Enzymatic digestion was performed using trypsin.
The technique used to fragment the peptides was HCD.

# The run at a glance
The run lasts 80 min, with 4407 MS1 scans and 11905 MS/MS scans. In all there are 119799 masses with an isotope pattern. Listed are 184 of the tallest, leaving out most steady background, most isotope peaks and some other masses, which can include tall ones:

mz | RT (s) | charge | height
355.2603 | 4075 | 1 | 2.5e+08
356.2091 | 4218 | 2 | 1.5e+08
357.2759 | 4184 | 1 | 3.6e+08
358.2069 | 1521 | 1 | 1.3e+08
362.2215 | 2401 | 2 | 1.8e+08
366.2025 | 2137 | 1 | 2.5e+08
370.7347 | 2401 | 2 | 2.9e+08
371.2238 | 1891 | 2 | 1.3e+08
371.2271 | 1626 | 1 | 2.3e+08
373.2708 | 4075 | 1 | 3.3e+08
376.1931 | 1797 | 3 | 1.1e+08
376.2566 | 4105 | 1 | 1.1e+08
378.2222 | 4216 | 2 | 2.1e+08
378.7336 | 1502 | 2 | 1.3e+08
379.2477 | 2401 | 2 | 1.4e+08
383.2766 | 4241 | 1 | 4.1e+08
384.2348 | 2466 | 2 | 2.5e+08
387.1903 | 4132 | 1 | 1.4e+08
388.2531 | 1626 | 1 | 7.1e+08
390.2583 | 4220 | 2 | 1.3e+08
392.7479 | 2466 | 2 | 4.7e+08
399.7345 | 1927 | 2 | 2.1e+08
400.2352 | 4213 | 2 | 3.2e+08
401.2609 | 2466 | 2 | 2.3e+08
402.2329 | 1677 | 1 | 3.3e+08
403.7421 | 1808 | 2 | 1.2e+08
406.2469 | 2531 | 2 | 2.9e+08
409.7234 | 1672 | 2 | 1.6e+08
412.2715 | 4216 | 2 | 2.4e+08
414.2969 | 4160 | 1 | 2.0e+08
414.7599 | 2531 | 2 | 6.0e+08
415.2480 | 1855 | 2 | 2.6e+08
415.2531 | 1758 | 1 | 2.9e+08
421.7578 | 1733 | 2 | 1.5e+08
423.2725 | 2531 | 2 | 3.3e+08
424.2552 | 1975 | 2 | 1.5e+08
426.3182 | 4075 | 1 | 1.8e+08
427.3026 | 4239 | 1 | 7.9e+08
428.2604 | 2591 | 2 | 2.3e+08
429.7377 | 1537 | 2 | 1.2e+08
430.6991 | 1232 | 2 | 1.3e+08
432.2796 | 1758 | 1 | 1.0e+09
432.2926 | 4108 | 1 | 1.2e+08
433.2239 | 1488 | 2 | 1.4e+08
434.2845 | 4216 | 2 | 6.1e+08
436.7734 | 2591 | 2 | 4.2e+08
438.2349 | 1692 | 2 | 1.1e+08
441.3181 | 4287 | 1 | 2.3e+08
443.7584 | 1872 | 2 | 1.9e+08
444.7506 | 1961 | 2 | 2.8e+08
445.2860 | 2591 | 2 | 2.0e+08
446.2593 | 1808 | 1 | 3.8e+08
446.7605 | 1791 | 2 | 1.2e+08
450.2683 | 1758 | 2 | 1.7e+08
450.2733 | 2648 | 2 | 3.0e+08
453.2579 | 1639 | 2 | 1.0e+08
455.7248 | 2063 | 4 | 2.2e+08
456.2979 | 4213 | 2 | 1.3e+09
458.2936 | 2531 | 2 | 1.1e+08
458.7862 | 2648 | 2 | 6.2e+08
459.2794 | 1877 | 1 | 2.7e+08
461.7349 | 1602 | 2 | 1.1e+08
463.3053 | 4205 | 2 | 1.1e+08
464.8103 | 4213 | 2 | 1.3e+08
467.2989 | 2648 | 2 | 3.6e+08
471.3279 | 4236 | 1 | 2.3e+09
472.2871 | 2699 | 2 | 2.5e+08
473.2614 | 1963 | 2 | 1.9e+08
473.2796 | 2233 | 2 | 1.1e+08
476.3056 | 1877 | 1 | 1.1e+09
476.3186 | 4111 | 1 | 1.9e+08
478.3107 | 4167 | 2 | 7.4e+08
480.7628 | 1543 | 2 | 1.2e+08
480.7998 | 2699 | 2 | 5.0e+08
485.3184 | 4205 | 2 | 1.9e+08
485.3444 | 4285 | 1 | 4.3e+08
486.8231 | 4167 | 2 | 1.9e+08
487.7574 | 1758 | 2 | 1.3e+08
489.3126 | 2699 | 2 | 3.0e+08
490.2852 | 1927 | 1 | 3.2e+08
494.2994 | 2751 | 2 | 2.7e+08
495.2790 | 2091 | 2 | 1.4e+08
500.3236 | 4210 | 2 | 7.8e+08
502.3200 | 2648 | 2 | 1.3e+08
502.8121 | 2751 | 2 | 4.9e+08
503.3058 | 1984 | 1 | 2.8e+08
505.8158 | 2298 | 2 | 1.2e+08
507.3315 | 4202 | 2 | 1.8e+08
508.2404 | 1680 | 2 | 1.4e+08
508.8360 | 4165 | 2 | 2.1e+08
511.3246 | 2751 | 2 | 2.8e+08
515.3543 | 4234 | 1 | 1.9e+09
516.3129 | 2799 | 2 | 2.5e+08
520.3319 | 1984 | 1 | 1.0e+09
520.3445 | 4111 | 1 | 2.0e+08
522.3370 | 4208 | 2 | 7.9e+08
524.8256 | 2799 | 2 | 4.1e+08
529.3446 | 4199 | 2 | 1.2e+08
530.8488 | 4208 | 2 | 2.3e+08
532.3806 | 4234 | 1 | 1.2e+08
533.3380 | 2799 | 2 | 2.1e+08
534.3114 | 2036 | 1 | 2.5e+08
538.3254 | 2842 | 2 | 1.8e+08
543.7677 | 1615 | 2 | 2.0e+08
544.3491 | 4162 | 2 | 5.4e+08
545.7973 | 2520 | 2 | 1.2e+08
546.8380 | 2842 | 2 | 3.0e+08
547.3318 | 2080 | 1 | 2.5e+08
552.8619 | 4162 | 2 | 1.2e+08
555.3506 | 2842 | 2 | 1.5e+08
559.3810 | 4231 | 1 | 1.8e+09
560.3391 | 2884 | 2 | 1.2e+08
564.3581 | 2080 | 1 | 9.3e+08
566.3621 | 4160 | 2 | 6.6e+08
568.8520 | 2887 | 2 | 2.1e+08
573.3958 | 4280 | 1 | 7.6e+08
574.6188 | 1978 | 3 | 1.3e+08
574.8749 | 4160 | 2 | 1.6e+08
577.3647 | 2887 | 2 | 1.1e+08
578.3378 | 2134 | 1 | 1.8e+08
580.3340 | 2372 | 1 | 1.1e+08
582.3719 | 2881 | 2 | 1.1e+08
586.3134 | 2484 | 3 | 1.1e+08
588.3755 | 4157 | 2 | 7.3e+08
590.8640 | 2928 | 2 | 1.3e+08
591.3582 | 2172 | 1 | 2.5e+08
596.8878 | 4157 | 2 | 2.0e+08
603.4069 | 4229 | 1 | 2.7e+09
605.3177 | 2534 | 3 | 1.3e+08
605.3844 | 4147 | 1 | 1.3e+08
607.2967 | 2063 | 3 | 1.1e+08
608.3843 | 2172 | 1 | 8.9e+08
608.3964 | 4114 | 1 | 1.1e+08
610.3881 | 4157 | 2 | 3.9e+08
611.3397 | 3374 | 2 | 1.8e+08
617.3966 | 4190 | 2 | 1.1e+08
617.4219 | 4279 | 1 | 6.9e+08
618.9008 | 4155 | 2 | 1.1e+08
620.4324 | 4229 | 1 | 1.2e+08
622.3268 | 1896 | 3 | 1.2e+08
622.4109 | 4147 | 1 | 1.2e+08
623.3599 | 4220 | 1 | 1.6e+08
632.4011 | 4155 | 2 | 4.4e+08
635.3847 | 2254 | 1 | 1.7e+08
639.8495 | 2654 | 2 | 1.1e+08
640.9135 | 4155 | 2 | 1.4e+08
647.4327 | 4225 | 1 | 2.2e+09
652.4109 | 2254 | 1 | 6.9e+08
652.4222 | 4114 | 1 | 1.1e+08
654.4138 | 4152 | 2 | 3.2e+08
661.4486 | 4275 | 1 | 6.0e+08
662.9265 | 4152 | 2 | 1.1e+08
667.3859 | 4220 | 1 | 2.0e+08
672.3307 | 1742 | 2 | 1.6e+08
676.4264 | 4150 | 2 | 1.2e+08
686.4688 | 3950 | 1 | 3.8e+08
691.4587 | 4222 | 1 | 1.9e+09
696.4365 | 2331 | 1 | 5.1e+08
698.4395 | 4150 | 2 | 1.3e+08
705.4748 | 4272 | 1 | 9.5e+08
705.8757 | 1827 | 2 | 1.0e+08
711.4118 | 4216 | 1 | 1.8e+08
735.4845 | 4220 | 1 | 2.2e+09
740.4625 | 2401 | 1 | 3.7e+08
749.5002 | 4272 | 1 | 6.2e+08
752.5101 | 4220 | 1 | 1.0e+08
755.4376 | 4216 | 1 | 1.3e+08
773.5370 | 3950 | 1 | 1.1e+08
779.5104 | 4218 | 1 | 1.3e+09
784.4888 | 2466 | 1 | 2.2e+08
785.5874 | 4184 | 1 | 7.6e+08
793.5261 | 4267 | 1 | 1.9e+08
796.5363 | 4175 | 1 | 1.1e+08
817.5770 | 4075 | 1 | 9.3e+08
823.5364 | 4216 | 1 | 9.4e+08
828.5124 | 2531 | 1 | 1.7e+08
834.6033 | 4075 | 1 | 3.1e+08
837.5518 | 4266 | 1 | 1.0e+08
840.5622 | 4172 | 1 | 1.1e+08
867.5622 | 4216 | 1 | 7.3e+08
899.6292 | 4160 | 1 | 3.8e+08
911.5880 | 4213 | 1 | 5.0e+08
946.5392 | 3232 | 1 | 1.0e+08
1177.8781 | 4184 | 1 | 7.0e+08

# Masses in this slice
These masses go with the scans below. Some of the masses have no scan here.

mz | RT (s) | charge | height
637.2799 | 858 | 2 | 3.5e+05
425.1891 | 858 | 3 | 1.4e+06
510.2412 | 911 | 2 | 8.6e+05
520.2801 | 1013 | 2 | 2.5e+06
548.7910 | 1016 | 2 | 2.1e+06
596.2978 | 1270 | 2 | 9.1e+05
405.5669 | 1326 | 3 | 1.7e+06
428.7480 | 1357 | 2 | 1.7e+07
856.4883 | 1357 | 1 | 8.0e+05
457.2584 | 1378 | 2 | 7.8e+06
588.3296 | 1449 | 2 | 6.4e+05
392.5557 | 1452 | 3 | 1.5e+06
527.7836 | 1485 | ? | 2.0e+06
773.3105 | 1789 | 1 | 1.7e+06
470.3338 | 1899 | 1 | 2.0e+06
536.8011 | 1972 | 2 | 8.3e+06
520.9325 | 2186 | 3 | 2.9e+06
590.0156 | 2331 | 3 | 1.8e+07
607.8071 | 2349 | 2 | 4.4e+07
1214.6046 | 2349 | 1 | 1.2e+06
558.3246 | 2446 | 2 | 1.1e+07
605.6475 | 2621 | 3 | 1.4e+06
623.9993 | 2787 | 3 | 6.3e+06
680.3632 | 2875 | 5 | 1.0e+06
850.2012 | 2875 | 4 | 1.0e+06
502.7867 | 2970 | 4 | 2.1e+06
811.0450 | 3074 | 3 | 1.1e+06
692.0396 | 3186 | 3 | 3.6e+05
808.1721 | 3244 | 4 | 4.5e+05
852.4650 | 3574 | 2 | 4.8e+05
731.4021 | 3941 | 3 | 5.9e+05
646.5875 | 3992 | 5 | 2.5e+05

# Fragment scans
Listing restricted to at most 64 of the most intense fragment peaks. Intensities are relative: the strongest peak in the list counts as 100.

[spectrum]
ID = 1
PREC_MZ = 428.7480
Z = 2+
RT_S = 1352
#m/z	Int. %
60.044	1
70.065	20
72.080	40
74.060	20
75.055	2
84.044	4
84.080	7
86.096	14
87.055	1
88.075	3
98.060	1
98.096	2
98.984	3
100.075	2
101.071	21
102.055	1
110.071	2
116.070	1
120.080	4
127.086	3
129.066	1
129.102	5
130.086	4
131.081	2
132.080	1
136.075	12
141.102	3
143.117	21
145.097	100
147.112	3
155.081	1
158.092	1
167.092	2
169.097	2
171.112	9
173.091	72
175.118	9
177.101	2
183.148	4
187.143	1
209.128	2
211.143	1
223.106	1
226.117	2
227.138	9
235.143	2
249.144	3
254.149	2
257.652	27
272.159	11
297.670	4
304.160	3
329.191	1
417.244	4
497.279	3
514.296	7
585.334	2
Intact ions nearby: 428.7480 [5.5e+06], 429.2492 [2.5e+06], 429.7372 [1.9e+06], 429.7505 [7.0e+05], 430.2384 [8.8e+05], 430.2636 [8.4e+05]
Interpreted peaks: 145.097 = a2, 173.091 = b2, 72.080 = immonium V, 257.652 = y4²⁺, 143.117 = int. AV-CO, 74.060 = a1, 70.065 = immonium P, 86.096 = immonium L/I, 272.159 = b3, 175.118 = y1, 171.112 = int. AV, 514.296 = y4, 84.044 = immonium E-H2O, 417.244 = y3, 183.148 = int. PI-CO, 304.160 = y2, 141.102 = int. AP-CO, 254.149 = b3-H2O, 585.334 = y5, 169.097 = int. AP, 158.092 = y1-NH3, 211.143 = int. PI, 155.081 = b2-H2O, 102.055 = immonium E
Candidate peptides:
  TAVAPIER (prob. 98%)

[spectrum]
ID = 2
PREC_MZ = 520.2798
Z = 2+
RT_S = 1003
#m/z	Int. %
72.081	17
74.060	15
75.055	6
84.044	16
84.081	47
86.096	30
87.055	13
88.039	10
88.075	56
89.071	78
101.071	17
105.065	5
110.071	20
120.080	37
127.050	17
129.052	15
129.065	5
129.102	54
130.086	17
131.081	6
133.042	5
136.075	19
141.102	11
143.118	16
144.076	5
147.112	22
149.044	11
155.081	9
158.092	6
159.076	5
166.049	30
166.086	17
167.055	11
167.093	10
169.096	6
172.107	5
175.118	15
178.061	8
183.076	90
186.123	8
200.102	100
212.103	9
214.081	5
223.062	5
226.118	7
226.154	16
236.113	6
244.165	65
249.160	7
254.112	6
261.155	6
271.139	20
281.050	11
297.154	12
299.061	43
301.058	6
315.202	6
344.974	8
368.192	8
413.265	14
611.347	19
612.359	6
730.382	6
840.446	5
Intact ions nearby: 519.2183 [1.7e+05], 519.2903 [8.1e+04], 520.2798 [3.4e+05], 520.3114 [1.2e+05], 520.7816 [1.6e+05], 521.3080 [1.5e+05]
Interpreted peaks: 200.102 = b2, 183.076 = b2-NH3, 244.165 = y2, 129.102 = y1-H2O, 84.081 = immonium K-NH3, 147.112 = y1, 271.139 = b3, 611.347 = y6, 130.086 = y1-NH3, 101.071 = immonium Q, 226.154 = y2-H2O, 84.044 = immonium Q-NH3, 297.154 = int. PAQ, 368.192 = int. APAQ, 315.202 = y3, 254.112 = b3-NH3, 172.107 = a2
Candidate peptides:
  AQASAPAQAPK (prob. 99%)

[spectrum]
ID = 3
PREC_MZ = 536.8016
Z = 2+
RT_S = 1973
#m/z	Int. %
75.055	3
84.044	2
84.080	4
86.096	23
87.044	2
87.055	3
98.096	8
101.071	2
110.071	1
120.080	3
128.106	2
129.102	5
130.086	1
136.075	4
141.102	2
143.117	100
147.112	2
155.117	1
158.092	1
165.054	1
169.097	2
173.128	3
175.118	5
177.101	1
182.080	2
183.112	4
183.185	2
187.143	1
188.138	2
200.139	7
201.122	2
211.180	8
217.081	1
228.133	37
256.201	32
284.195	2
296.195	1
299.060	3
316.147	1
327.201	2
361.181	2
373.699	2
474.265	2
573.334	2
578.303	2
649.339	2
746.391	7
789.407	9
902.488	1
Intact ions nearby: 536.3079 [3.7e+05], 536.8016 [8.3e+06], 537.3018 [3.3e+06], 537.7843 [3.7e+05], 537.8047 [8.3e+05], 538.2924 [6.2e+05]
Interpreted peaks: 143.117 = a1, 228.133 = b2, 86.096 = immonium L/I, 200.139 = a2, 746.391 = y6, 175.118 = y1, 120.080 = immonium F, 84.044 = immonium Q-NH3, 141.102 = int. PA-CO, 169.097 = int. PA, 101.071 = immonium Q, 578.303 = y4, 373.699 = y6²⁺, 649.339 = y5, 327.201 = b3, 902.488 = y8, 158.092 = y1-NH3
Candidate peptides:
  [Carbamidomethyl]-IGVPAFQQR (prob. 80%)
  INVPAFQQR (prob. 5%)
Different peptides fit this precursor.

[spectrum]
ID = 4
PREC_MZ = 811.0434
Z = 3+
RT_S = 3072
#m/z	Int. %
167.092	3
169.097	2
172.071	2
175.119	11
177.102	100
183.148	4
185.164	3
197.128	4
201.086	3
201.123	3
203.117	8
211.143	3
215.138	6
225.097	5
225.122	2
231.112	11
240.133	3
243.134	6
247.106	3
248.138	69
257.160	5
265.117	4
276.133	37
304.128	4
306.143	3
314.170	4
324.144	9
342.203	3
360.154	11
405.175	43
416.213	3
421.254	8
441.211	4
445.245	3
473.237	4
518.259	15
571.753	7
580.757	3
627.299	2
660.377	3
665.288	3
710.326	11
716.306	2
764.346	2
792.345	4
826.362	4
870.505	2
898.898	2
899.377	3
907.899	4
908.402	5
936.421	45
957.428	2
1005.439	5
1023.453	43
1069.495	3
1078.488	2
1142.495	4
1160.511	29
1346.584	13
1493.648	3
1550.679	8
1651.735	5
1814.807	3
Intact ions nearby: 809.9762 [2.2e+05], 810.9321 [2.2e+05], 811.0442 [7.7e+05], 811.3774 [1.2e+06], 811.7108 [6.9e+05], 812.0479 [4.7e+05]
Interpreted peaks: 177.102 = a1, 248.138 = a2, 936.421 = y7, 1023.453 = y8, 405.175 = b3, 276.133 = b2, 1160.511 = y9, 518.259 = b4, 1346.584 = y10, 710.326 = y5, 175.119 = y1, 324.144 = int. WH, 1550.679 = y12, 421.254 = y3, 571.753 = y9-H2O²⁺, 243.134 = int. EL, 215.138 = int. EL-CO, 225.097 = int. HS, 1005.439 = y8-H2O, 257.160 = y2-NH3, 908.402 = y14²⁺+i, 1651.735 = y13, 314.170 = int. AEL, 265.117 = int. YT, 1142.495 = y9-H2O, 907.899 = y14²⁺, 826.362 = y13²⁺, 201.086 = int. AE, 1493.648 = y11, 580.757 = y9²⁺, 306.143 = int. TGF, 665.288 = y10-NH3²⁺, 1069.495 = y17-H2O²⁺, 247.106 = int. YT-H2O, 342.203 = int. ELV, 899.377 = y14-NH3²⁺, 957.428 = y15²⁺, 225.122 = int. EL-H2O, 1078.488 = y17²⁺, 898.898 = y14-H2O²⁺
Candidate peptides:
  [Carbamidomethyl]-FAELVYTGFWHSPEC[Carbamidomethyl]EFVR (prob. 70%)

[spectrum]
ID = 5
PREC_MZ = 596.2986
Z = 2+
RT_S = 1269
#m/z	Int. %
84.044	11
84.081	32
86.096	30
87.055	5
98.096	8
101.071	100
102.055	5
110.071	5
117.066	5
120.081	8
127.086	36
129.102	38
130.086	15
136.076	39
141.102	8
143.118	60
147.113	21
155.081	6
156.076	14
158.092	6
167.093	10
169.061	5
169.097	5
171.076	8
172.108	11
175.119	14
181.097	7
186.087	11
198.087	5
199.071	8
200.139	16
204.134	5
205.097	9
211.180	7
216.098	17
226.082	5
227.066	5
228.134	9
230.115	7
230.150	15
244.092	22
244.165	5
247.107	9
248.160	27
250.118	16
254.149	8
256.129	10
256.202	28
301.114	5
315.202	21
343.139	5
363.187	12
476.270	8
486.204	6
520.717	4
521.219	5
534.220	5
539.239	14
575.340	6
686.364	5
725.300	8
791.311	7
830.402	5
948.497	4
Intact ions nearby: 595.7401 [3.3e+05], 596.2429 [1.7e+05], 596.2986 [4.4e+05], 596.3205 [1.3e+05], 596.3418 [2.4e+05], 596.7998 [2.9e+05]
Interpreted peaks: 101.071 = a1, 129.102 = y1-H2O, 84.081 = immonium K-NH3, 86.096 = immonium L/I, 248.160 = y2, 244.092 = b2, 147.113 = y1, 216.098 = a2, 230.150 = y2-H2O, 130.086 = y1-NH3, 363.187 = y3, 84.044 = immonium Q-NH3, 476.270 = y4, 575.340 = y5, 226.082 = b2-H2O, 301.114 = b3, 948.497 = y9
Candidate peptides:
  [Carbamidomethyl]-ADGSTQVIDTK (prob. 70%)

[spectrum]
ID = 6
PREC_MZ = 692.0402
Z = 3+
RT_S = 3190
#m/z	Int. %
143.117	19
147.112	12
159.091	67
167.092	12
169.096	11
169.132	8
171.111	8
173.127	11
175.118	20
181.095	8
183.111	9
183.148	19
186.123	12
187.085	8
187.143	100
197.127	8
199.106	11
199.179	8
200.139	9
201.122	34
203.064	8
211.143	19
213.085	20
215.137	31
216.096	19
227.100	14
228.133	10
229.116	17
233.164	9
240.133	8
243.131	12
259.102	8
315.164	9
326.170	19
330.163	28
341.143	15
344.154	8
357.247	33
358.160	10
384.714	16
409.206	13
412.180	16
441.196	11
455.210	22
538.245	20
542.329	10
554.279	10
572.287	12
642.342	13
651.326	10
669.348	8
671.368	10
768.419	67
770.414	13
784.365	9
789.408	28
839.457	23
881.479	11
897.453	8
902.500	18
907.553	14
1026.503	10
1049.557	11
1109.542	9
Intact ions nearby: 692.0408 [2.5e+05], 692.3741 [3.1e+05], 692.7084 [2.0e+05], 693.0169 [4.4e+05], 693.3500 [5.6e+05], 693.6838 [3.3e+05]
Interpreted peaks: 768.419 = y7, 159.091 = immonium W, 357.247 = y3, 789.408 = b6, 839.457 = y8, 902.500 = b7, 412.180 = b3-H2O, 384.714 = y7²⁺, 341.143 = int. PEN, 642.342 = b5, 186.123 = b1, 147.112 = y1, 1049.557 = b8, 671.368 = y6, 358.160 = int. EDL, 542.329 = y5, 315.164 = b2
Candidate peptides:
  [Carbamidomethyl]-KEDLVFIFWAPENAPLK (prob. 80%)
  K[Carbamidomethyl]EDLVFIFWAPENAPLK (prob. 10%)
The peaks do not settle the modification site.

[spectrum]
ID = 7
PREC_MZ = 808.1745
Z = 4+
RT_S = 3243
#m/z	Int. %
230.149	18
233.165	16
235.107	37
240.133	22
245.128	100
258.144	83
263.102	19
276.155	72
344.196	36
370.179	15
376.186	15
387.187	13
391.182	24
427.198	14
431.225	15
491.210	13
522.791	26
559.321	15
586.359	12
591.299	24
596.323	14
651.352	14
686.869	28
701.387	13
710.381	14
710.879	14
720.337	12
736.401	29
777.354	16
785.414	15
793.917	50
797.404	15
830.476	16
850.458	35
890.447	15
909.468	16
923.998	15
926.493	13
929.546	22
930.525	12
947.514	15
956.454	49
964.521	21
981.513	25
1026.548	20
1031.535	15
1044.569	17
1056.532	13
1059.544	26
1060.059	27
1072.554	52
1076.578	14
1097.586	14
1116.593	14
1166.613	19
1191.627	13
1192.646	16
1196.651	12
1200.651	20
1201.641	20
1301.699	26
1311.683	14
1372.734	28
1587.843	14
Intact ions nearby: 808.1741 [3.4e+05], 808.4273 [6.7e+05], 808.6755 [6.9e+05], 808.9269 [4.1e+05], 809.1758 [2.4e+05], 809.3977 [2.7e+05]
Interpreted peaks: 258.144 = y2-H2O, 276.155 = y2, 344.196 = int. PFV, 850.458 = b7, 591.299 = y5, 391.182 = y3, 909.468 = b25³⁺, 777.354 = y7, 890.447 = y8, 376.186 = int. DFI, 431.225 = int. PFVS, 559.321 = int. PFVSK, 710.879 = y13²⁺, 1311.683 = b24-NH3²⁺, 491.210 = int. DFID, 387.187 = int. DVAT, 720.337 = y6
Candidate peptides:
  [Carbamidomethyl]-SFPFVSKTLGVDFIDVATKVMIGESIDEK (prob. 20%)
  SFPFVSKTLGVDFIDVATKVM[Carbamidomethyl]IGESIDEK (prob. 10%)
The peaks do not settle the modification site.

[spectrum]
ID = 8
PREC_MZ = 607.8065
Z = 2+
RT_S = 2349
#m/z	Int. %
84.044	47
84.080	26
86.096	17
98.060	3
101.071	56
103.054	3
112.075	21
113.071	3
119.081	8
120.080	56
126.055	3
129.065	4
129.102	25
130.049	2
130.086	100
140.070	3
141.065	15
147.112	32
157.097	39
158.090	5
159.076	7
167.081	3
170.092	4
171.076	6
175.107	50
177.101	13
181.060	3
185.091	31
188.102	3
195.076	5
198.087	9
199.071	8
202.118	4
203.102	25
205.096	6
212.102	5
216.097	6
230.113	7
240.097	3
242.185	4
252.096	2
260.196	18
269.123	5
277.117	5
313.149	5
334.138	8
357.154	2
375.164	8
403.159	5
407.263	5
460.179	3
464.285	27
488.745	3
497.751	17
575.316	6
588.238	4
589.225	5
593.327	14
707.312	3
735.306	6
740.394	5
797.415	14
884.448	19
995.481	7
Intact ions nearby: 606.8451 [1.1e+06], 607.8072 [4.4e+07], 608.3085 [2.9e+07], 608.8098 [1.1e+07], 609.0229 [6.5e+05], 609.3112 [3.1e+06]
Interpreted peaks: 130.086 = y1-NH3, 101.071 = immonium Q, 120.080 = immonium F, 175.107 = a2, 84.044 = immonium E-H2O, 147.112 = y1, 185.091 = b2-H2O, 464.285 = y4, 84.080 = immonium K-NH3, 203.102 = b2, 129.102 = y1-H2O, 884.448 = y8, 260.196 = y2, 86.096 = immonium L/I, 497.751 = y9-H2O²⁺, 593.327 = y5, 797.415 = y7, 177.101 = int. GF-CO, 198.087 = int. QS-H2O, 334.138 = int. GFE, 995.481 = y9-NH3, 230.113 = int. TQ, 216.097 = int. QS, 205.096 = int. GF, 575.316 = y5-H2O, 740.394 = y6, 277.117 = int. FE, 313.149 = b3-H2O, 407.263 = y3, 212.102 = int. TQ-H2O, 242.185 = y2-H2O, 202.118 = int. TQ-CO, 188.102 = int. QS-CO
Candidate peptides:
  TTQSGFEGFLK (prob. 99%)

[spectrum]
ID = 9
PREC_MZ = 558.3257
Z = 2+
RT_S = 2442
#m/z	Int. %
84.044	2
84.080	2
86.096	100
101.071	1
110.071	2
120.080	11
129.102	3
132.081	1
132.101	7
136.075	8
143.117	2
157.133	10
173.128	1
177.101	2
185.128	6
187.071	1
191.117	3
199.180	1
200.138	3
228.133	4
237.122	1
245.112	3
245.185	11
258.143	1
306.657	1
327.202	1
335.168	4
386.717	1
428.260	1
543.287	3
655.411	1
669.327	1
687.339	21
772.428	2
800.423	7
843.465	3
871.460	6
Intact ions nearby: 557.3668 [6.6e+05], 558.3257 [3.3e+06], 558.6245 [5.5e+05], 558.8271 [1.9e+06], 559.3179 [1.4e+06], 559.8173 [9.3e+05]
Interpreted peaks: 86.096 = immonium L/I, 687.339 = b7, 245.185 = y2, 157.133 = int. IA-CO, 800.423 = b8, 132.101 = y1, 871.460 = b9, 185.128 = int. IA, 335.168 = b7-H2O²⁺, 543.287 = b5, 843.465 = a9, 772.428 = a8, 428.260 = b4, 306.657 = b6-H2O²⁺, 669.327 = b7-H2O, 258.143 = int. SGI
Candidate peptides:
  RTAVDSGIALL (prob. 99%)

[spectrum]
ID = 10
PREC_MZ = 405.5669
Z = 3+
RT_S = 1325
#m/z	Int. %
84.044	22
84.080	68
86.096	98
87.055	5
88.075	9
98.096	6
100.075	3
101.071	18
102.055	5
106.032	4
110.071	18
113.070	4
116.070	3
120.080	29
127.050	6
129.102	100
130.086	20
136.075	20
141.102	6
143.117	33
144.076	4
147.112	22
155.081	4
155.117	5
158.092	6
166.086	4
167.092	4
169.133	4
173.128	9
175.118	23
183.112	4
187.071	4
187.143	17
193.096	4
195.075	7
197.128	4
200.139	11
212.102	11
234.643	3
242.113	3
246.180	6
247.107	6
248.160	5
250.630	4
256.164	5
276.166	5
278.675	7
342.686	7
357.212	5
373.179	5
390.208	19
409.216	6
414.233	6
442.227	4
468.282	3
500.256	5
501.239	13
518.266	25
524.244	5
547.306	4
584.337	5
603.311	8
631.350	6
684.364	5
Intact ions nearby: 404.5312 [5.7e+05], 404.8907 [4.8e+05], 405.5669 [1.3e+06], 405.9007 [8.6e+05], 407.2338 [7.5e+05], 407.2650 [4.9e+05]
Interpreted peaks: 86.096 = immonium L/I, 84.080 = immonium K-NH3, 143.117 = a1, 518.266 = y4, 175.118 = y1, 84.044 = immonium Q-NH3, 390.208 = y3, 101.071 = immonium Q, 501.239 = y4-NH3, 414.233 = b3, 141.102 = b2-H2O²⁺, 158.092 = y1-NH3, 631.350 = y5, 87.055 = immonium N, 500.256 = y4-H2O, 584.337 = b5, 276.166 = y2, 373.179 = y3-NH3, 250.630 = y4-H2O²⁺
Candidate peptides:
  [Carbamidomethyl]-LKDAVIQNTR (prob. 70%)

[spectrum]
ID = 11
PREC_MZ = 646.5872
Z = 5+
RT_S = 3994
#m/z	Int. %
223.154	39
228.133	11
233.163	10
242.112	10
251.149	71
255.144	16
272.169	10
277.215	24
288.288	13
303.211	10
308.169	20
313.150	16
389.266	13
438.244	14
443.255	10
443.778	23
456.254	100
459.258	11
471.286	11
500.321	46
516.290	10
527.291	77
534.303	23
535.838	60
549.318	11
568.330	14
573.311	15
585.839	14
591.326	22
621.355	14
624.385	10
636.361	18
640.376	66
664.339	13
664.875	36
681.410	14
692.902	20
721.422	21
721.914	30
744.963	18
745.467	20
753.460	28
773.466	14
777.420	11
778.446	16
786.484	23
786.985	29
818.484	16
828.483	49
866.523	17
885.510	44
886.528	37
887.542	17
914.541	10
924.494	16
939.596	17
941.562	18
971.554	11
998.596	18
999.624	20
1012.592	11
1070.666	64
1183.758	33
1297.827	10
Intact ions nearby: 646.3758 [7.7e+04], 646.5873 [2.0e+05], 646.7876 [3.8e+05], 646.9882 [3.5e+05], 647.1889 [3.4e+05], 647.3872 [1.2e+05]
Interpreted peaks: 251.149 = b2, 828.483 = y6, 885.510 = y7, 223.154 = a2, 664.875 = y12²⁺, 534.303 = b5, 721.422 = y13²⁺, 998.596 = y8, 681.410 = y5, 621.355 = y11²⁺, 568.330 = y4, 585.839 = y10²⁺, 516.290 = b5-H2O, 914.541 = b9, 303.211 = y2, 443.255 = y7²⁺
Candidate peptides:
  HLPSVPGLLKLFGLTTILSATALGFLAH[Carbamidomethyl]KR (prob. 35%)

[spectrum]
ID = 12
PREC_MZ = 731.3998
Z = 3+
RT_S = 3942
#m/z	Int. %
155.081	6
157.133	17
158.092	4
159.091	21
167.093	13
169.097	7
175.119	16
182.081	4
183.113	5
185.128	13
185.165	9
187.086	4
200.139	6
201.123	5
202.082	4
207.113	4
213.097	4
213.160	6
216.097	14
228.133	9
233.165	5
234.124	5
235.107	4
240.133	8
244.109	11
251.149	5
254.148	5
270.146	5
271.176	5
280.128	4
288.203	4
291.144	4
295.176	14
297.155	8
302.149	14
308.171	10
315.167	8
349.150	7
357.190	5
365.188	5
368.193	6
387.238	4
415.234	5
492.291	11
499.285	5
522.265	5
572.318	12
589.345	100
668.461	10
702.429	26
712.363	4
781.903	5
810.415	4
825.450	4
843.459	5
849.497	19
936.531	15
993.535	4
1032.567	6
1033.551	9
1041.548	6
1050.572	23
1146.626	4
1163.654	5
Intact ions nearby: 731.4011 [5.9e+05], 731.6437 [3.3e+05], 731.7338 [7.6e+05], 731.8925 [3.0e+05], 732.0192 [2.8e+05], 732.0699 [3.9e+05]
Interpreted peaks: 589.345 = y5, 702.429 = y6, 1050.572 = y9, 159.091 = immonium W, 849.497 = y7, 157.133 = a2, 175.119 = y1, 936.531 = y8, 216.097 = int. SQ, 295.176 = y5²⁺, 302.149 = int. PGF, 185.128 = b2, 572.318 = y5-NH3, 492.291 = y4, 244.109 = int. GW, 228.133 = int. QV, 1033.551 = y9-NH3, 297.155 = int. SQV-H2O, 315.167 = int. SQV, 349.150 = int. NSF, 200.139 = int. QV-CO, 155.081 = int. PG, 1032.567 = y9-H2O, 1163.654 = y10, 843.459 = b9, 415.234 = int. FLPG, 271.176 = y2-NH3, 183.113 = int. LS-H2O, 254.148 = b3-H2O, 201.123 = int. LS, 499.285 = b5, 357.190 = int. LGW, 288.203 = y2, 207.113 = int. SF-CO, 202.082 = int. NS, 825.450 = b9-H2O, 235.107 = int. SF, 1146.626 = y10-NH3, 158.092 = y1-NH3
Candidate peptides:
  ALSQVSSLGWLNSFLPGFLR (prob. 99%)

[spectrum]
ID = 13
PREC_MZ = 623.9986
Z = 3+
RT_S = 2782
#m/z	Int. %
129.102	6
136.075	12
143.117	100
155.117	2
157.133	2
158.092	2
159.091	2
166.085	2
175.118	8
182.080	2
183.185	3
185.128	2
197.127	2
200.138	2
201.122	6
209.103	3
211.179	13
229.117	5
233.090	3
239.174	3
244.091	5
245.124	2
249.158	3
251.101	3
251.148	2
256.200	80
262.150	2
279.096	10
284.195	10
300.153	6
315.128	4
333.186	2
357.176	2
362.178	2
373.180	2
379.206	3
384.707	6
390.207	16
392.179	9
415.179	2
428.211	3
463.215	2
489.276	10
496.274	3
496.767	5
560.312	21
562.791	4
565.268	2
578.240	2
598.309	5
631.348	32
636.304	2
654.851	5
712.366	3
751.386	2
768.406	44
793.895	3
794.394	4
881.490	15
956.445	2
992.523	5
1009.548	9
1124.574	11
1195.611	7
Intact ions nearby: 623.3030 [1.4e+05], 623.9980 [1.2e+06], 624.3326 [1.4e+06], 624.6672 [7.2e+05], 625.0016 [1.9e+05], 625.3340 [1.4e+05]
Interpreted peaks: 143.117 = a1, 256.200 = a2, 768.406 = y8, 631.348 = y7, 560.312 = y6, 390.207 = y4, 881.490 = y9, 136.075 = immonium Y, 1124.574 = y11, 284.195 = b2, 279.096 = int. YD, 489.276 = y5, 392.179 = int. LYD, 1009.548 = y10, 175.118 = y1, 1195.611 = y12, 384.707 = y8²⁺, 300.153 = int. DLA, 201.122 = int. DL-CO, 654.851 = y13²⁺, 229.117 = int. DL, 598.309 = y12²⁺, 496.767 = y10-NH3²⁺, 992.523 = y10-NH3, 244.091 = int. DQ, 315.128 = int. ADQ, 794.394 = y15²⁺+i, 562.791 = y11²⁺, 251.101 = int. YD-CO, 793.895 = y15²⁺, 496.274 = y10-H2O²⁺, 209.103 = int. HA, 428.211 = int. LADQ, 712.366 = y14²⁺, 379.206 = int. QLH, 245.124 = y2-NH3, 185.128 = int. LA, 262.150 = y2, 251.148 = int. LH, 751.386 = y8-NH3, 158.092 = y1-NH3, 373.180 = y4-NH3, 463.215 = int. YDLA, 415.179 = int. DLAD, 333.186 = y3, 157.133 = int. LA-CO, 357.176 = int. DQL
Candidate peptides:
  [Carbamidomethyl]-LLYDLADQLHAAVGASR (prob. 70%)

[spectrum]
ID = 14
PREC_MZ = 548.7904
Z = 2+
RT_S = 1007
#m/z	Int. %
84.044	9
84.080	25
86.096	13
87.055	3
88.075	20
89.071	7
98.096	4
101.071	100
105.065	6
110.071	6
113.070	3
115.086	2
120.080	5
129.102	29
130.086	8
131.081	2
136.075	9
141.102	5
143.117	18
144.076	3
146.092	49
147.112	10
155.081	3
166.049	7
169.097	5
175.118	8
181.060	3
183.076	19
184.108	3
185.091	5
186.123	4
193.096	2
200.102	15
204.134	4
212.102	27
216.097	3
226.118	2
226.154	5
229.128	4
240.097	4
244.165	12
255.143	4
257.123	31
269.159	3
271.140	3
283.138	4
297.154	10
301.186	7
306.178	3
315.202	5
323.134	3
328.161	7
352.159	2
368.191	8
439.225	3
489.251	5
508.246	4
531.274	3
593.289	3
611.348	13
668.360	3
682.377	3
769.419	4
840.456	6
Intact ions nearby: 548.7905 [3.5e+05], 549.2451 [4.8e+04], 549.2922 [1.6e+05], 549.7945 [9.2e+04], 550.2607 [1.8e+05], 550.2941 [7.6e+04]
Relative to scan 2, the neutral mass is about 57.02 Da heavier. The peaks in common include scan 2's y1, y2, y3 and y6. Moved by the same mass: scan 2's b2 to 257.123, b3 to 328.161.
Interpreted peaks: 101.071 = a1, 257.123 = b2, 129.102 = y1-H2O, 84.080 = immonium K-NH3, 611.348 = y6, 244.165 = y2, 297.154 = int. PAQ, 147.112 = y1, 84.044 = immonium Q-NH3, 368.191 = int. APAQ, 130.086 = y1-NH3, 328.161 = b3, 840.456 = y9, 315.202 = y3, 226.154 = y2-H2O, 769.419 = y8, 240.097 = b2-NH3, 229.128 = a2, 306.178 = y6²⁺, 271.140 = int. AQA
Candidate peptides:
  [Carbamidomethyl]-AQASAPAQAPK (prob. 75%)

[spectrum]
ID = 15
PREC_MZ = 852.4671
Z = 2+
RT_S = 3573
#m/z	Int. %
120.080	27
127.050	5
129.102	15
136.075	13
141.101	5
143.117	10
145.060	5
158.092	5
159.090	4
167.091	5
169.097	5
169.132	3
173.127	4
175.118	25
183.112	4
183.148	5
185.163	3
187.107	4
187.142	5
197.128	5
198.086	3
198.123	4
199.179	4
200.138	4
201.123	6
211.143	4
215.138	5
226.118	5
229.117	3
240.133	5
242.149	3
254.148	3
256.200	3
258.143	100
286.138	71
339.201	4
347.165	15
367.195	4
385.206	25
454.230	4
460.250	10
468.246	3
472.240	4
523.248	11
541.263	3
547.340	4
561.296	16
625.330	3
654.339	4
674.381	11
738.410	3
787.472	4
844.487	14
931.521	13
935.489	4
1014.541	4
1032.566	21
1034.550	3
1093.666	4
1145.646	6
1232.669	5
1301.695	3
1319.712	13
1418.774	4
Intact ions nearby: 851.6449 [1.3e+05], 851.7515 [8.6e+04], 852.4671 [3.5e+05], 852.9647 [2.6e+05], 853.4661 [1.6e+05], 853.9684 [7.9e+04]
Interpreted peaks: 258.143 = a2, 286.138 = b2, 385.206 = b3, 175.118 = y1, 1032.566 = y10, 561.296 = y5, 347.165 = y3, 844.487 = y8, 1319.712 = y13, 931.521 = y9, 674.381 = y6, 460.250 = y4, 1145.646 = y11, 201.123 = int. SL, 215.138 = int. LT, 1232.669 = y12, 158.092 = y1-NH3, 145.060 = a1, 187.142 = int. LT-CO, 169.097 = int. VS-H2O, 197.128 = int. LT-H2O, 454.230 = b4-H2O, 787.472 = y7, 187.107 = int. VS, 173.127 = int. SL-CO, 367.195 = b3-H2O, 654.339 = b6-H2O, 1418.774 = y14, 472.240 = b4, 183.112 = int. SL-H2O, 1301.695 = y13-H2O, 541.263 = b5-H2O
Candidate peptides:
  [Carbamidomethyl]-DLVSSLTSGLLTIGDR (prob. 35%)

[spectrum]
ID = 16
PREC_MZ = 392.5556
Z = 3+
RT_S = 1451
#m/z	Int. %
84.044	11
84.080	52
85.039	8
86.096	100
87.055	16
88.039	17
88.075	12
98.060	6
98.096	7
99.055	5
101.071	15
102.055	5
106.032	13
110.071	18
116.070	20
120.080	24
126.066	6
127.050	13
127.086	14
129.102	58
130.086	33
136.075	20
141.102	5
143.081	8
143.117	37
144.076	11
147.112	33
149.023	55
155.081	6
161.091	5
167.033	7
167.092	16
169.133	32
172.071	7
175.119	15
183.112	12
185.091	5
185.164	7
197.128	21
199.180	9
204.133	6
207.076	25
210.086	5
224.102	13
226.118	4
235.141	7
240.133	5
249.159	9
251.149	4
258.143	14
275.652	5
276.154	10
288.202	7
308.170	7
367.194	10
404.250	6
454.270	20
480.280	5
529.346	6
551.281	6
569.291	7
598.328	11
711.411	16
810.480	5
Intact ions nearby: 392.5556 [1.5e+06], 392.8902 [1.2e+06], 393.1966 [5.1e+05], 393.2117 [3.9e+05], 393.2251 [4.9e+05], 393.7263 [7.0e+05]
Interpreted peaks: 86.096 = immonium L/I, 129.102 = y1-H2O, 84.080 = immonium K-NH3, 130.086 = y1-NH3, 147.112 = y1, 454.270 = y8²⁺, 110.071 = immonium H, 711.411 = y6, 87.055 = a1, 258.143 = int. SGI, 144.076 = a2, 598.328 = y5, 172.071 = b2, 404.250 = y4, 810.480 = y7, 240.133 = int. SGI-H2O
Candidate peptides:
  NGPPVIH[Carbamidomethyl]SGIK (prob. 90%)

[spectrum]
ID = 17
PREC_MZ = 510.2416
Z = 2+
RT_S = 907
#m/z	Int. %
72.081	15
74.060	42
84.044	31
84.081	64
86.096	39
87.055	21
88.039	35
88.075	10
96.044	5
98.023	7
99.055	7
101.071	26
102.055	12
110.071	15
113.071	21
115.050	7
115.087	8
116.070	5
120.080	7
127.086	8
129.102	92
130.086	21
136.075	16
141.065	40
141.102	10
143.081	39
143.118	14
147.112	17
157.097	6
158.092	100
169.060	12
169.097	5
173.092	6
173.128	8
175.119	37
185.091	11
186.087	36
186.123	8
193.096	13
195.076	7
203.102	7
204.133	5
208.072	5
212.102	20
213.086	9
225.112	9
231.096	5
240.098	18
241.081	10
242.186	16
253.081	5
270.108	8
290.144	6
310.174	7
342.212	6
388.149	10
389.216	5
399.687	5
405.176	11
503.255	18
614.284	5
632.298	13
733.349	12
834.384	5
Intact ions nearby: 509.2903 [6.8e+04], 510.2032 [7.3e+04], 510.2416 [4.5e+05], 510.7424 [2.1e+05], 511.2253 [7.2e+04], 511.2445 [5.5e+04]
Interpreted peaks: 158.092 = a2, 74.060 = immonium T, 175.119 = y1, 186.087 = b2, 88.039 = immonium D, 84.044 = immonium E-H2O, 87.055 = a1, 503.255 = y4, 72.081 = immonium V, 632.298 = y5, 733.349 = y6, 169.060 = b2-NH3, 102.055 = immonium E, 270.108 = b3-NH3, 290.144 = y2, 834.384 = y7, 614.284 = y5-H2O, 389.216 = y3
Candidate peptides:
  NATTENVDR (prob. 99%)

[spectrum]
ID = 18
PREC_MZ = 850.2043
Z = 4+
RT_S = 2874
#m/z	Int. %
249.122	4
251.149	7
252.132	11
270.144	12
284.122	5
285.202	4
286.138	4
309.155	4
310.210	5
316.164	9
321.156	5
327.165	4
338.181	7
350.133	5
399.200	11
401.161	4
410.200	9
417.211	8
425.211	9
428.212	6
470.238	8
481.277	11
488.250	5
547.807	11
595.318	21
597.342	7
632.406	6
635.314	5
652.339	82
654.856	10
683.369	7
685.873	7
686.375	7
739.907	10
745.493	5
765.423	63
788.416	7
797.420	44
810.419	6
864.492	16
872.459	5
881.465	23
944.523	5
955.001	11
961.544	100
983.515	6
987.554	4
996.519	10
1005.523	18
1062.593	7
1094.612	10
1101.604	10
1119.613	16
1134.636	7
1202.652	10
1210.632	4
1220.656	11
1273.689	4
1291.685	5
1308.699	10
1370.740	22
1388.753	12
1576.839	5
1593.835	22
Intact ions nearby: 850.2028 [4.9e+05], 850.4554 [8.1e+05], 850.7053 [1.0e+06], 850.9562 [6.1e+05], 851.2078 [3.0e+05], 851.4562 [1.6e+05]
Interpreted peaks: 961.544 = y9, 652.339 = y6, 765.423 = y7, 797.420 = b14²⁺, 881.465 = b16²⁺, 1593.835 = b14, 1370.740 = y14-H2O, 595.318 = y5, 1005.523 = b18²⁺, 864.492 = y8, 1119.613 = y11, 270.144 = int. TPA, 1388.753 = y14, 481.277 = y9²⁺, 1220.656 = y12, 955.001 = b17²⁺, 252.132 = int. TPA-H2O, 547.807 = b9²⁺, 1101.604 = y11-H2O, 739.907 = b13²⁺, 996.519 = b18-H2O²⁺, 1202.652 = y12-H2O, 654.856 = b11²⁺, 1094.612 = b9, 1308.699 = b11, 425.211 = y3, 316.164 = int. PAF, 417.211 = int. PAFT, 788.416 = b14-H2O²⁺, 1062.593 = y10, 683.369 = b12²⁺, 686.375 = y14-H2O²⁺+i, 251.149 = int. IH, 597.342 = b10²⁺, 338.181 = y2, 685.873 = y14-H2O²⁺, 428.212 = int. PATGT, 810.419 = y16-NH3²⁺, 1291.685 = y13, 284.122 = int. DPA, 350.133 = int. SFD, 872.459 = b16-H2O²⁺, 944.523 = y9-NH3, 635.314 = y6-NH3, 310.210 = int. PVL, 321.156 = y2-NH3, 327.165 = int. PATG, 1273.689 = y13-H2O, 286.138 = int. DGL, 285.202 = b2, 249.122 = int. FT
Candidate peptides:
  KRPIHLSFDVDGLDPAFTPATGTPVLGGLSYR (prob. 99%)

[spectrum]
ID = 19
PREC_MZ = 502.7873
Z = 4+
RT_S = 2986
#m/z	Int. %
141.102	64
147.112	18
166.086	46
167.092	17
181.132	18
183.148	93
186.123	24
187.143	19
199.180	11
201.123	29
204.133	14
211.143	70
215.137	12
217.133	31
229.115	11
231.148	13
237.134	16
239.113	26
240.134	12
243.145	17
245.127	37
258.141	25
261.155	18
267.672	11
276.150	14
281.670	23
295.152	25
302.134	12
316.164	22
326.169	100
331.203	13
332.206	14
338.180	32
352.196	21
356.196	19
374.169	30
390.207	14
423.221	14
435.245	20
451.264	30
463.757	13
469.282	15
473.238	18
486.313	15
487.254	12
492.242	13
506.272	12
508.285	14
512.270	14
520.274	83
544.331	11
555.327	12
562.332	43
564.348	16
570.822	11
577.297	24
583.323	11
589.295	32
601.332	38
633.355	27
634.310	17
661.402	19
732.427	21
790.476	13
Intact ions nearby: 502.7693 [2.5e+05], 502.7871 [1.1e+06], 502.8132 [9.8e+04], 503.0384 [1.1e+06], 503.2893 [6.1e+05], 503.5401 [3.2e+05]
Interpreted peaks: no assignments
Candidate peptides: unknown

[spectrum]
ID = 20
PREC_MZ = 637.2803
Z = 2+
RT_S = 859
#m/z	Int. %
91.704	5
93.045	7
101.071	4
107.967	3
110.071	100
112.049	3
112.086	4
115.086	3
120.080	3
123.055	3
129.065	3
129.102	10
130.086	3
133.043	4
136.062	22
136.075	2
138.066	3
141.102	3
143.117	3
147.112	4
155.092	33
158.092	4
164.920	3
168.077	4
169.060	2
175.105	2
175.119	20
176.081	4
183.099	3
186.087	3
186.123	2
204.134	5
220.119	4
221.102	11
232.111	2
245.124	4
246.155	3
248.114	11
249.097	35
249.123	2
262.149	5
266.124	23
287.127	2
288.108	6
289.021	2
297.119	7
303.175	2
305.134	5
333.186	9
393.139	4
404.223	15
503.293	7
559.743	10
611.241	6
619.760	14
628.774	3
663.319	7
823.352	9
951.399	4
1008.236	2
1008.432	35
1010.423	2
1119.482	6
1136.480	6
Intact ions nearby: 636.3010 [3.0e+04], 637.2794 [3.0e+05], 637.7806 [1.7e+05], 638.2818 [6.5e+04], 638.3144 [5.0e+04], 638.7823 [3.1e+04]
Interpreted peaks: 110.071 = immonium H, 1008.432 = y9, 249.097 = b2-NH3, 266.124 = b2, 175.119 = y1, 404.223 = y4, 248.114 = b2-H2O, 559.743 = y10-H2O²⁺, 333.186 = y3, 823.352 = y7, 503.293 = y5, 663.319 = y6, 297.119 = b5-H2O²⁺, 1136.480 = y10, 611.241 = b5, 305.134 = b3-H2O, 262.149 = y2, 951.399 = y8, 245.124 = y2-NH3, 101.071 = immonium Q, 112.086 = immonium R-NH3, 158.092 = y1-NH3, 133.043 = immonium C(cam), 186.087 = int. QG, 628.774 = prec-NH3²⁺
Candidate peptides:
  HQGQC[Carbamidomethyl]C[Carbamidomethyl]VAASR (prob. 99%)

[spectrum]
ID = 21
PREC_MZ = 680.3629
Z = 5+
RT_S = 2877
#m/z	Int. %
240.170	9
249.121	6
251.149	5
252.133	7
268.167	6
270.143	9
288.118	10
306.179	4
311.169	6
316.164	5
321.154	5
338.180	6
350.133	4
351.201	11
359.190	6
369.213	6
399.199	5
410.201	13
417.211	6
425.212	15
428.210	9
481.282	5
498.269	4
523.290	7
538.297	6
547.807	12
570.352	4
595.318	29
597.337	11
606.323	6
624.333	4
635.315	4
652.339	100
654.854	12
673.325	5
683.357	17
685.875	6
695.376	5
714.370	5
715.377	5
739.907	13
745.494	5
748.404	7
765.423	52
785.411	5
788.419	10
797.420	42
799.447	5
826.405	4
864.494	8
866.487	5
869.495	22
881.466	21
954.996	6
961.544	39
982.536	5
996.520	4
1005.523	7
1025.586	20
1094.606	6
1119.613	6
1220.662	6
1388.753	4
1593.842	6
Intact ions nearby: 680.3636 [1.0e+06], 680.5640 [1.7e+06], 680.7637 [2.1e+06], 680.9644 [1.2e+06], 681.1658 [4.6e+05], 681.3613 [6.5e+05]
Same neutral mass as scan 18, at another charge and at about the same time. The peaks in common include scan 18's y5, y6, y7, y8, y9, y11, y12 and y14.
Interpreted peaks: 652.339 = y6, 765.423 = y7, 797.420 = b14²⁺, 961.544 = y9, 595.318 = y5, 881.466 = b16²⁺, 425.212 = y3, 739.907 = b13²⁺, 547.807 = b9²⁺, 654.854 = b11²⁺, 597.337 = b10²⁺, 788.419 = b14-H2O²⁺, 270.143 = int. TPA, 428.210 = int. PATGT, 864.494 = y8, 748.404 = y7-NH3, 1005.523 = b18²⁺, 252.133 = int. TPA-H2O, 523.290 = y10-NH3²⁺, 538.297 = y4, 1119.613 = y11, 417.211 = int. PAFT, 1593.842 = b14, 954.996 = b17²⁺, 338.180 = y2, 1220.662 = y12, 685.875 = y14-H2O²⁺, 249.121 = int. FT, 1094.606 = b9, 316.164 = int. PAF, 251.149 = int. IH, 321.154 = y2-NH3, 996.520 = b18-H2O²⁺, 1388.753 = y14, 350.133 = int. SFD, 635.315 = y6-NH3
Candidate peptides:
  KRPIHLSFDVDGLDPAFTPATGTPVLGGLSYR (prob. 99%)

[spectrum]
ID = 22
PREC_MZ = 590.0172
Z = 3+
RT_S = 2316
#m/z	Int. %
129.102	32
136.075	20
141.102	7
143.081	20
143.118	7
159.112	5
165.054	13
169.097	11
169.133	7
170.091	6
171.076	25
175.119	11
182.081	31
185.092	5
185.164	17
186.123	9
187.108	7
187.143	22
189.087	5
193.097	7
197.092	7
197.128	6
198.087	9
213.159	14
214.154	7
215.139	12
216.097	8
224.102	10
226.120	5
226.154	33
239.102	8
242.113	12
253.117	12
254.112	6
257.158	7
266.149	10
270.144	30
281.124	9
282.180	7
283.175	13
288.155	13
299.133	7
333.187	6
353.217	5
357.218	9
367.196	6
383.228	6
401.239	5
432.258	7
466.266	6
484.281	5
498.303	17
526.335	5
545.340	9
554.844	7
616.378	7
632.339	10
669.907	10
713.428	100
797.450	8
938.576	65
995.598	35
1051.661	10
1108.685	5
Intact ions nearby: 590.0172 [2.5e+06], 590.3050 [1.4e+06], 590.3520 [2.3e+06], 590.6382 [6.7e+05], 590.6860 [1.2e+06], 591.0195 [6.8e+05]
Interpreted peaks: 713.428 = y7, 938.576 = y9, 270.144 = int. TSV-H2O, 288.155 = int. TSV, 175.119 = y1, 1051.661 = y10, 669.907 = y13²⁺, 198.087 = b2-H2O, 545.340 = y5, 357.218 = y7²⁺, 216.097 = b2, 432.258 = y4, 282.180 = int. PAL, 616.378 = y6, 299.133 = b3-H2O, 333.187 = y3, 401.239 = int. ITSV, 526.335 = y10²⁺
Candidate peptides:
  [Carbamidomethyl]-GTTITSVLPKPALVASR (prob. 75%)

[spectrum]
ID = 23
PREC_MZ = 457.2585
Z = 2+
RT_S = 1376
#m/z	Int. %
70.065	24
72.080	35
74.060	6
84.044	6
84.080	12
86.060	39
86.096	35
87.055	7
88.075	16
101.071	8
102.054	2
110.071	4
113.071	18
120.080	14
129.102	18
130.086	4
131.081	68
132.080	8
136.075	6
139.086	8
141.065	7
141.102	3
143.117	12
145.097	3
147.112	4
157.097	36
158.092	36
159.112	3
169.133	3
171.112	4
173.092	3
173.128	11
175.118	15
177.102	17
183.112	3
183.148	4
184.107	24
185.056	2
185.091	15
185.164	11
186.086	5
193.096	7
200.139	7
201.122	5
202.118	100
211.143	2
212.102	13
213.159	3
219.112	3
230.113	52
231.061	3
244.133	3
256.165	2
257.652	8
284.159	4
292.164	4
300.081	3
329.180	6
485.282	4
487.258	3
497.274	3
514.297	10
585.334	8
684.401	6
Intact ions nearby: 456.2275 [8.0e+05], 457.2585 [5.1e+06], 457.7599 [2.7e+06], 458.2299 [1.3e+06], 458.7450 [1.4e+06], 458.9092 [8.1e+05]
Interpreted peaks: 202.118 = a2, 131.081 = a1, 230.113 = b2, 158.092 = y1-NH3, 72.080 = immonium V, 86.096 = immonium L/I, 70.065 = immonium P, 175.118 = y1, 212.102 = b2-H2O, 143.117 = int. AV-CO, 514.297 = y4, 257.652 = y4²⁺, 585.334 = y5, 329.180 = b3, 684.401 = y6, 84.044 = immonium E-H2O, 74.060 = immonium T, 171.112 = int. AV, 183.148 = int. PI-CO, 497.274 = b5, 102.054 = immonium E, 211.143 = int. PI
Candidate peptides:
  [Carbamidomethyl]-TAVAPIER (prob. 50%)

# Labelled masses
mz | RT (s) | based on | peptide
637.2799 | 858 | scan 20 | HQGQC[Carbamidomethyl]C[Carbamidomethyl]VAASR
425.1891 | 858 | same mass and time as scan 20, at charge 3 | HQGQC[Carbamidomethyl]C[Carbamidomethyl]VAASR
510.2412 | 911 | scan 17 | NATTENVDR
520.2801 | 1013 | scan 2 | AQASAPAQAPK
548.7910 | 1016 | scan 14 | [Carbamidomethyl]-AQASAPAQAPK (uncertain)
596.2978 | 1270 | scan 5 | [Carbamidomethyl]-ADGSTQVIDTK (uncertain)
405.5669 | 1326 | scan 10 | [Carbamidomethyl]-LKDAVIQNTR (uncertain)
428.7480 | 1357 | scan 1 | TAVAPIER
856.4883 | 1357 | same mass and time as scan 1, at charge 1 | TAVAPIER
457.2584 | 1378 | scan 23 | [Carbamidomethyl]-TAVAPIER (only a guess)
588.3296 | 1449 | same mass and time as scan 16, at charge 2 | NGPPVIH[Carbamidomethyl]SGIK
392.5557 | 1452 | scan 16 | NGPPVIH[Carbamidomethyl]SGIK
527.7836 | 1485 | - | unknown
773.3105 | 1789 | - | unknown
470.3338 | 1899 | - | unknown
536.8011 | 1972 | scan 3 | [Carbamidomethyl]-IGVPAFQQR (uncertain)
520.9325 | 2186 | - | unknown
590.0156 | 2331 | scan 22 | [Carbamidomethyl]-GTTITSVLPKPALVASR (uncertain)
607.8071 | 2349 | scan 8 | TTQSGFEGFLK
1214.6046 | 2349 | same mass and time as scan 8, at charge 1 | TTQSGFEGFLK
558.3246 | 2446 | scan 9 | RTAVDSGIALL
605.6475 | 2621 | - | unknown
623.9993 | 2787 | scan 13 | [Carbamidomethyl]-LLYDLADQLHAAVGASR (uncertain)
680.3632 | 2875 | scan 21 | KRPIHLSFDVDGLDPAFTPATGTPVLGGLSYR
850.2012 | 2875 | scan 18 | KRPIHLSFDVDGLDPAFTPATGTPVLGGLSYR
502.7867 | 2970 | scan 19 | unknown
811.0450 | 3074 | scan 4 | [Carbamidomethyl]-FAELVYTGFWHSPEC[Carbamidomethyl]EFVR (uncertain)
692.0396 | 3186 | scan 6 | [Carbamidomethyl]-KEDLVFIFWAPENAPLK (site uncertain)
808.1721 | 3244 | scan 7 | [Carbamidomethyl]-SFPFVSKTLGVDFIDVATKVMIGESIDEK (only a guess)
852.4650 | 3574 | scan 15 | [Carbamidomethyl]-DLVSSLTSGLLTIGDR (only a guess)
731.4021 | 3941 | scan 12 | ALSQVSSLGWLNSFLPGFLR
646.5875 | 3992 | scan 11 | HLPSVPGLLKLFGLTTILSATALGFLAH[Carbamidomethyl]KR (only a guess)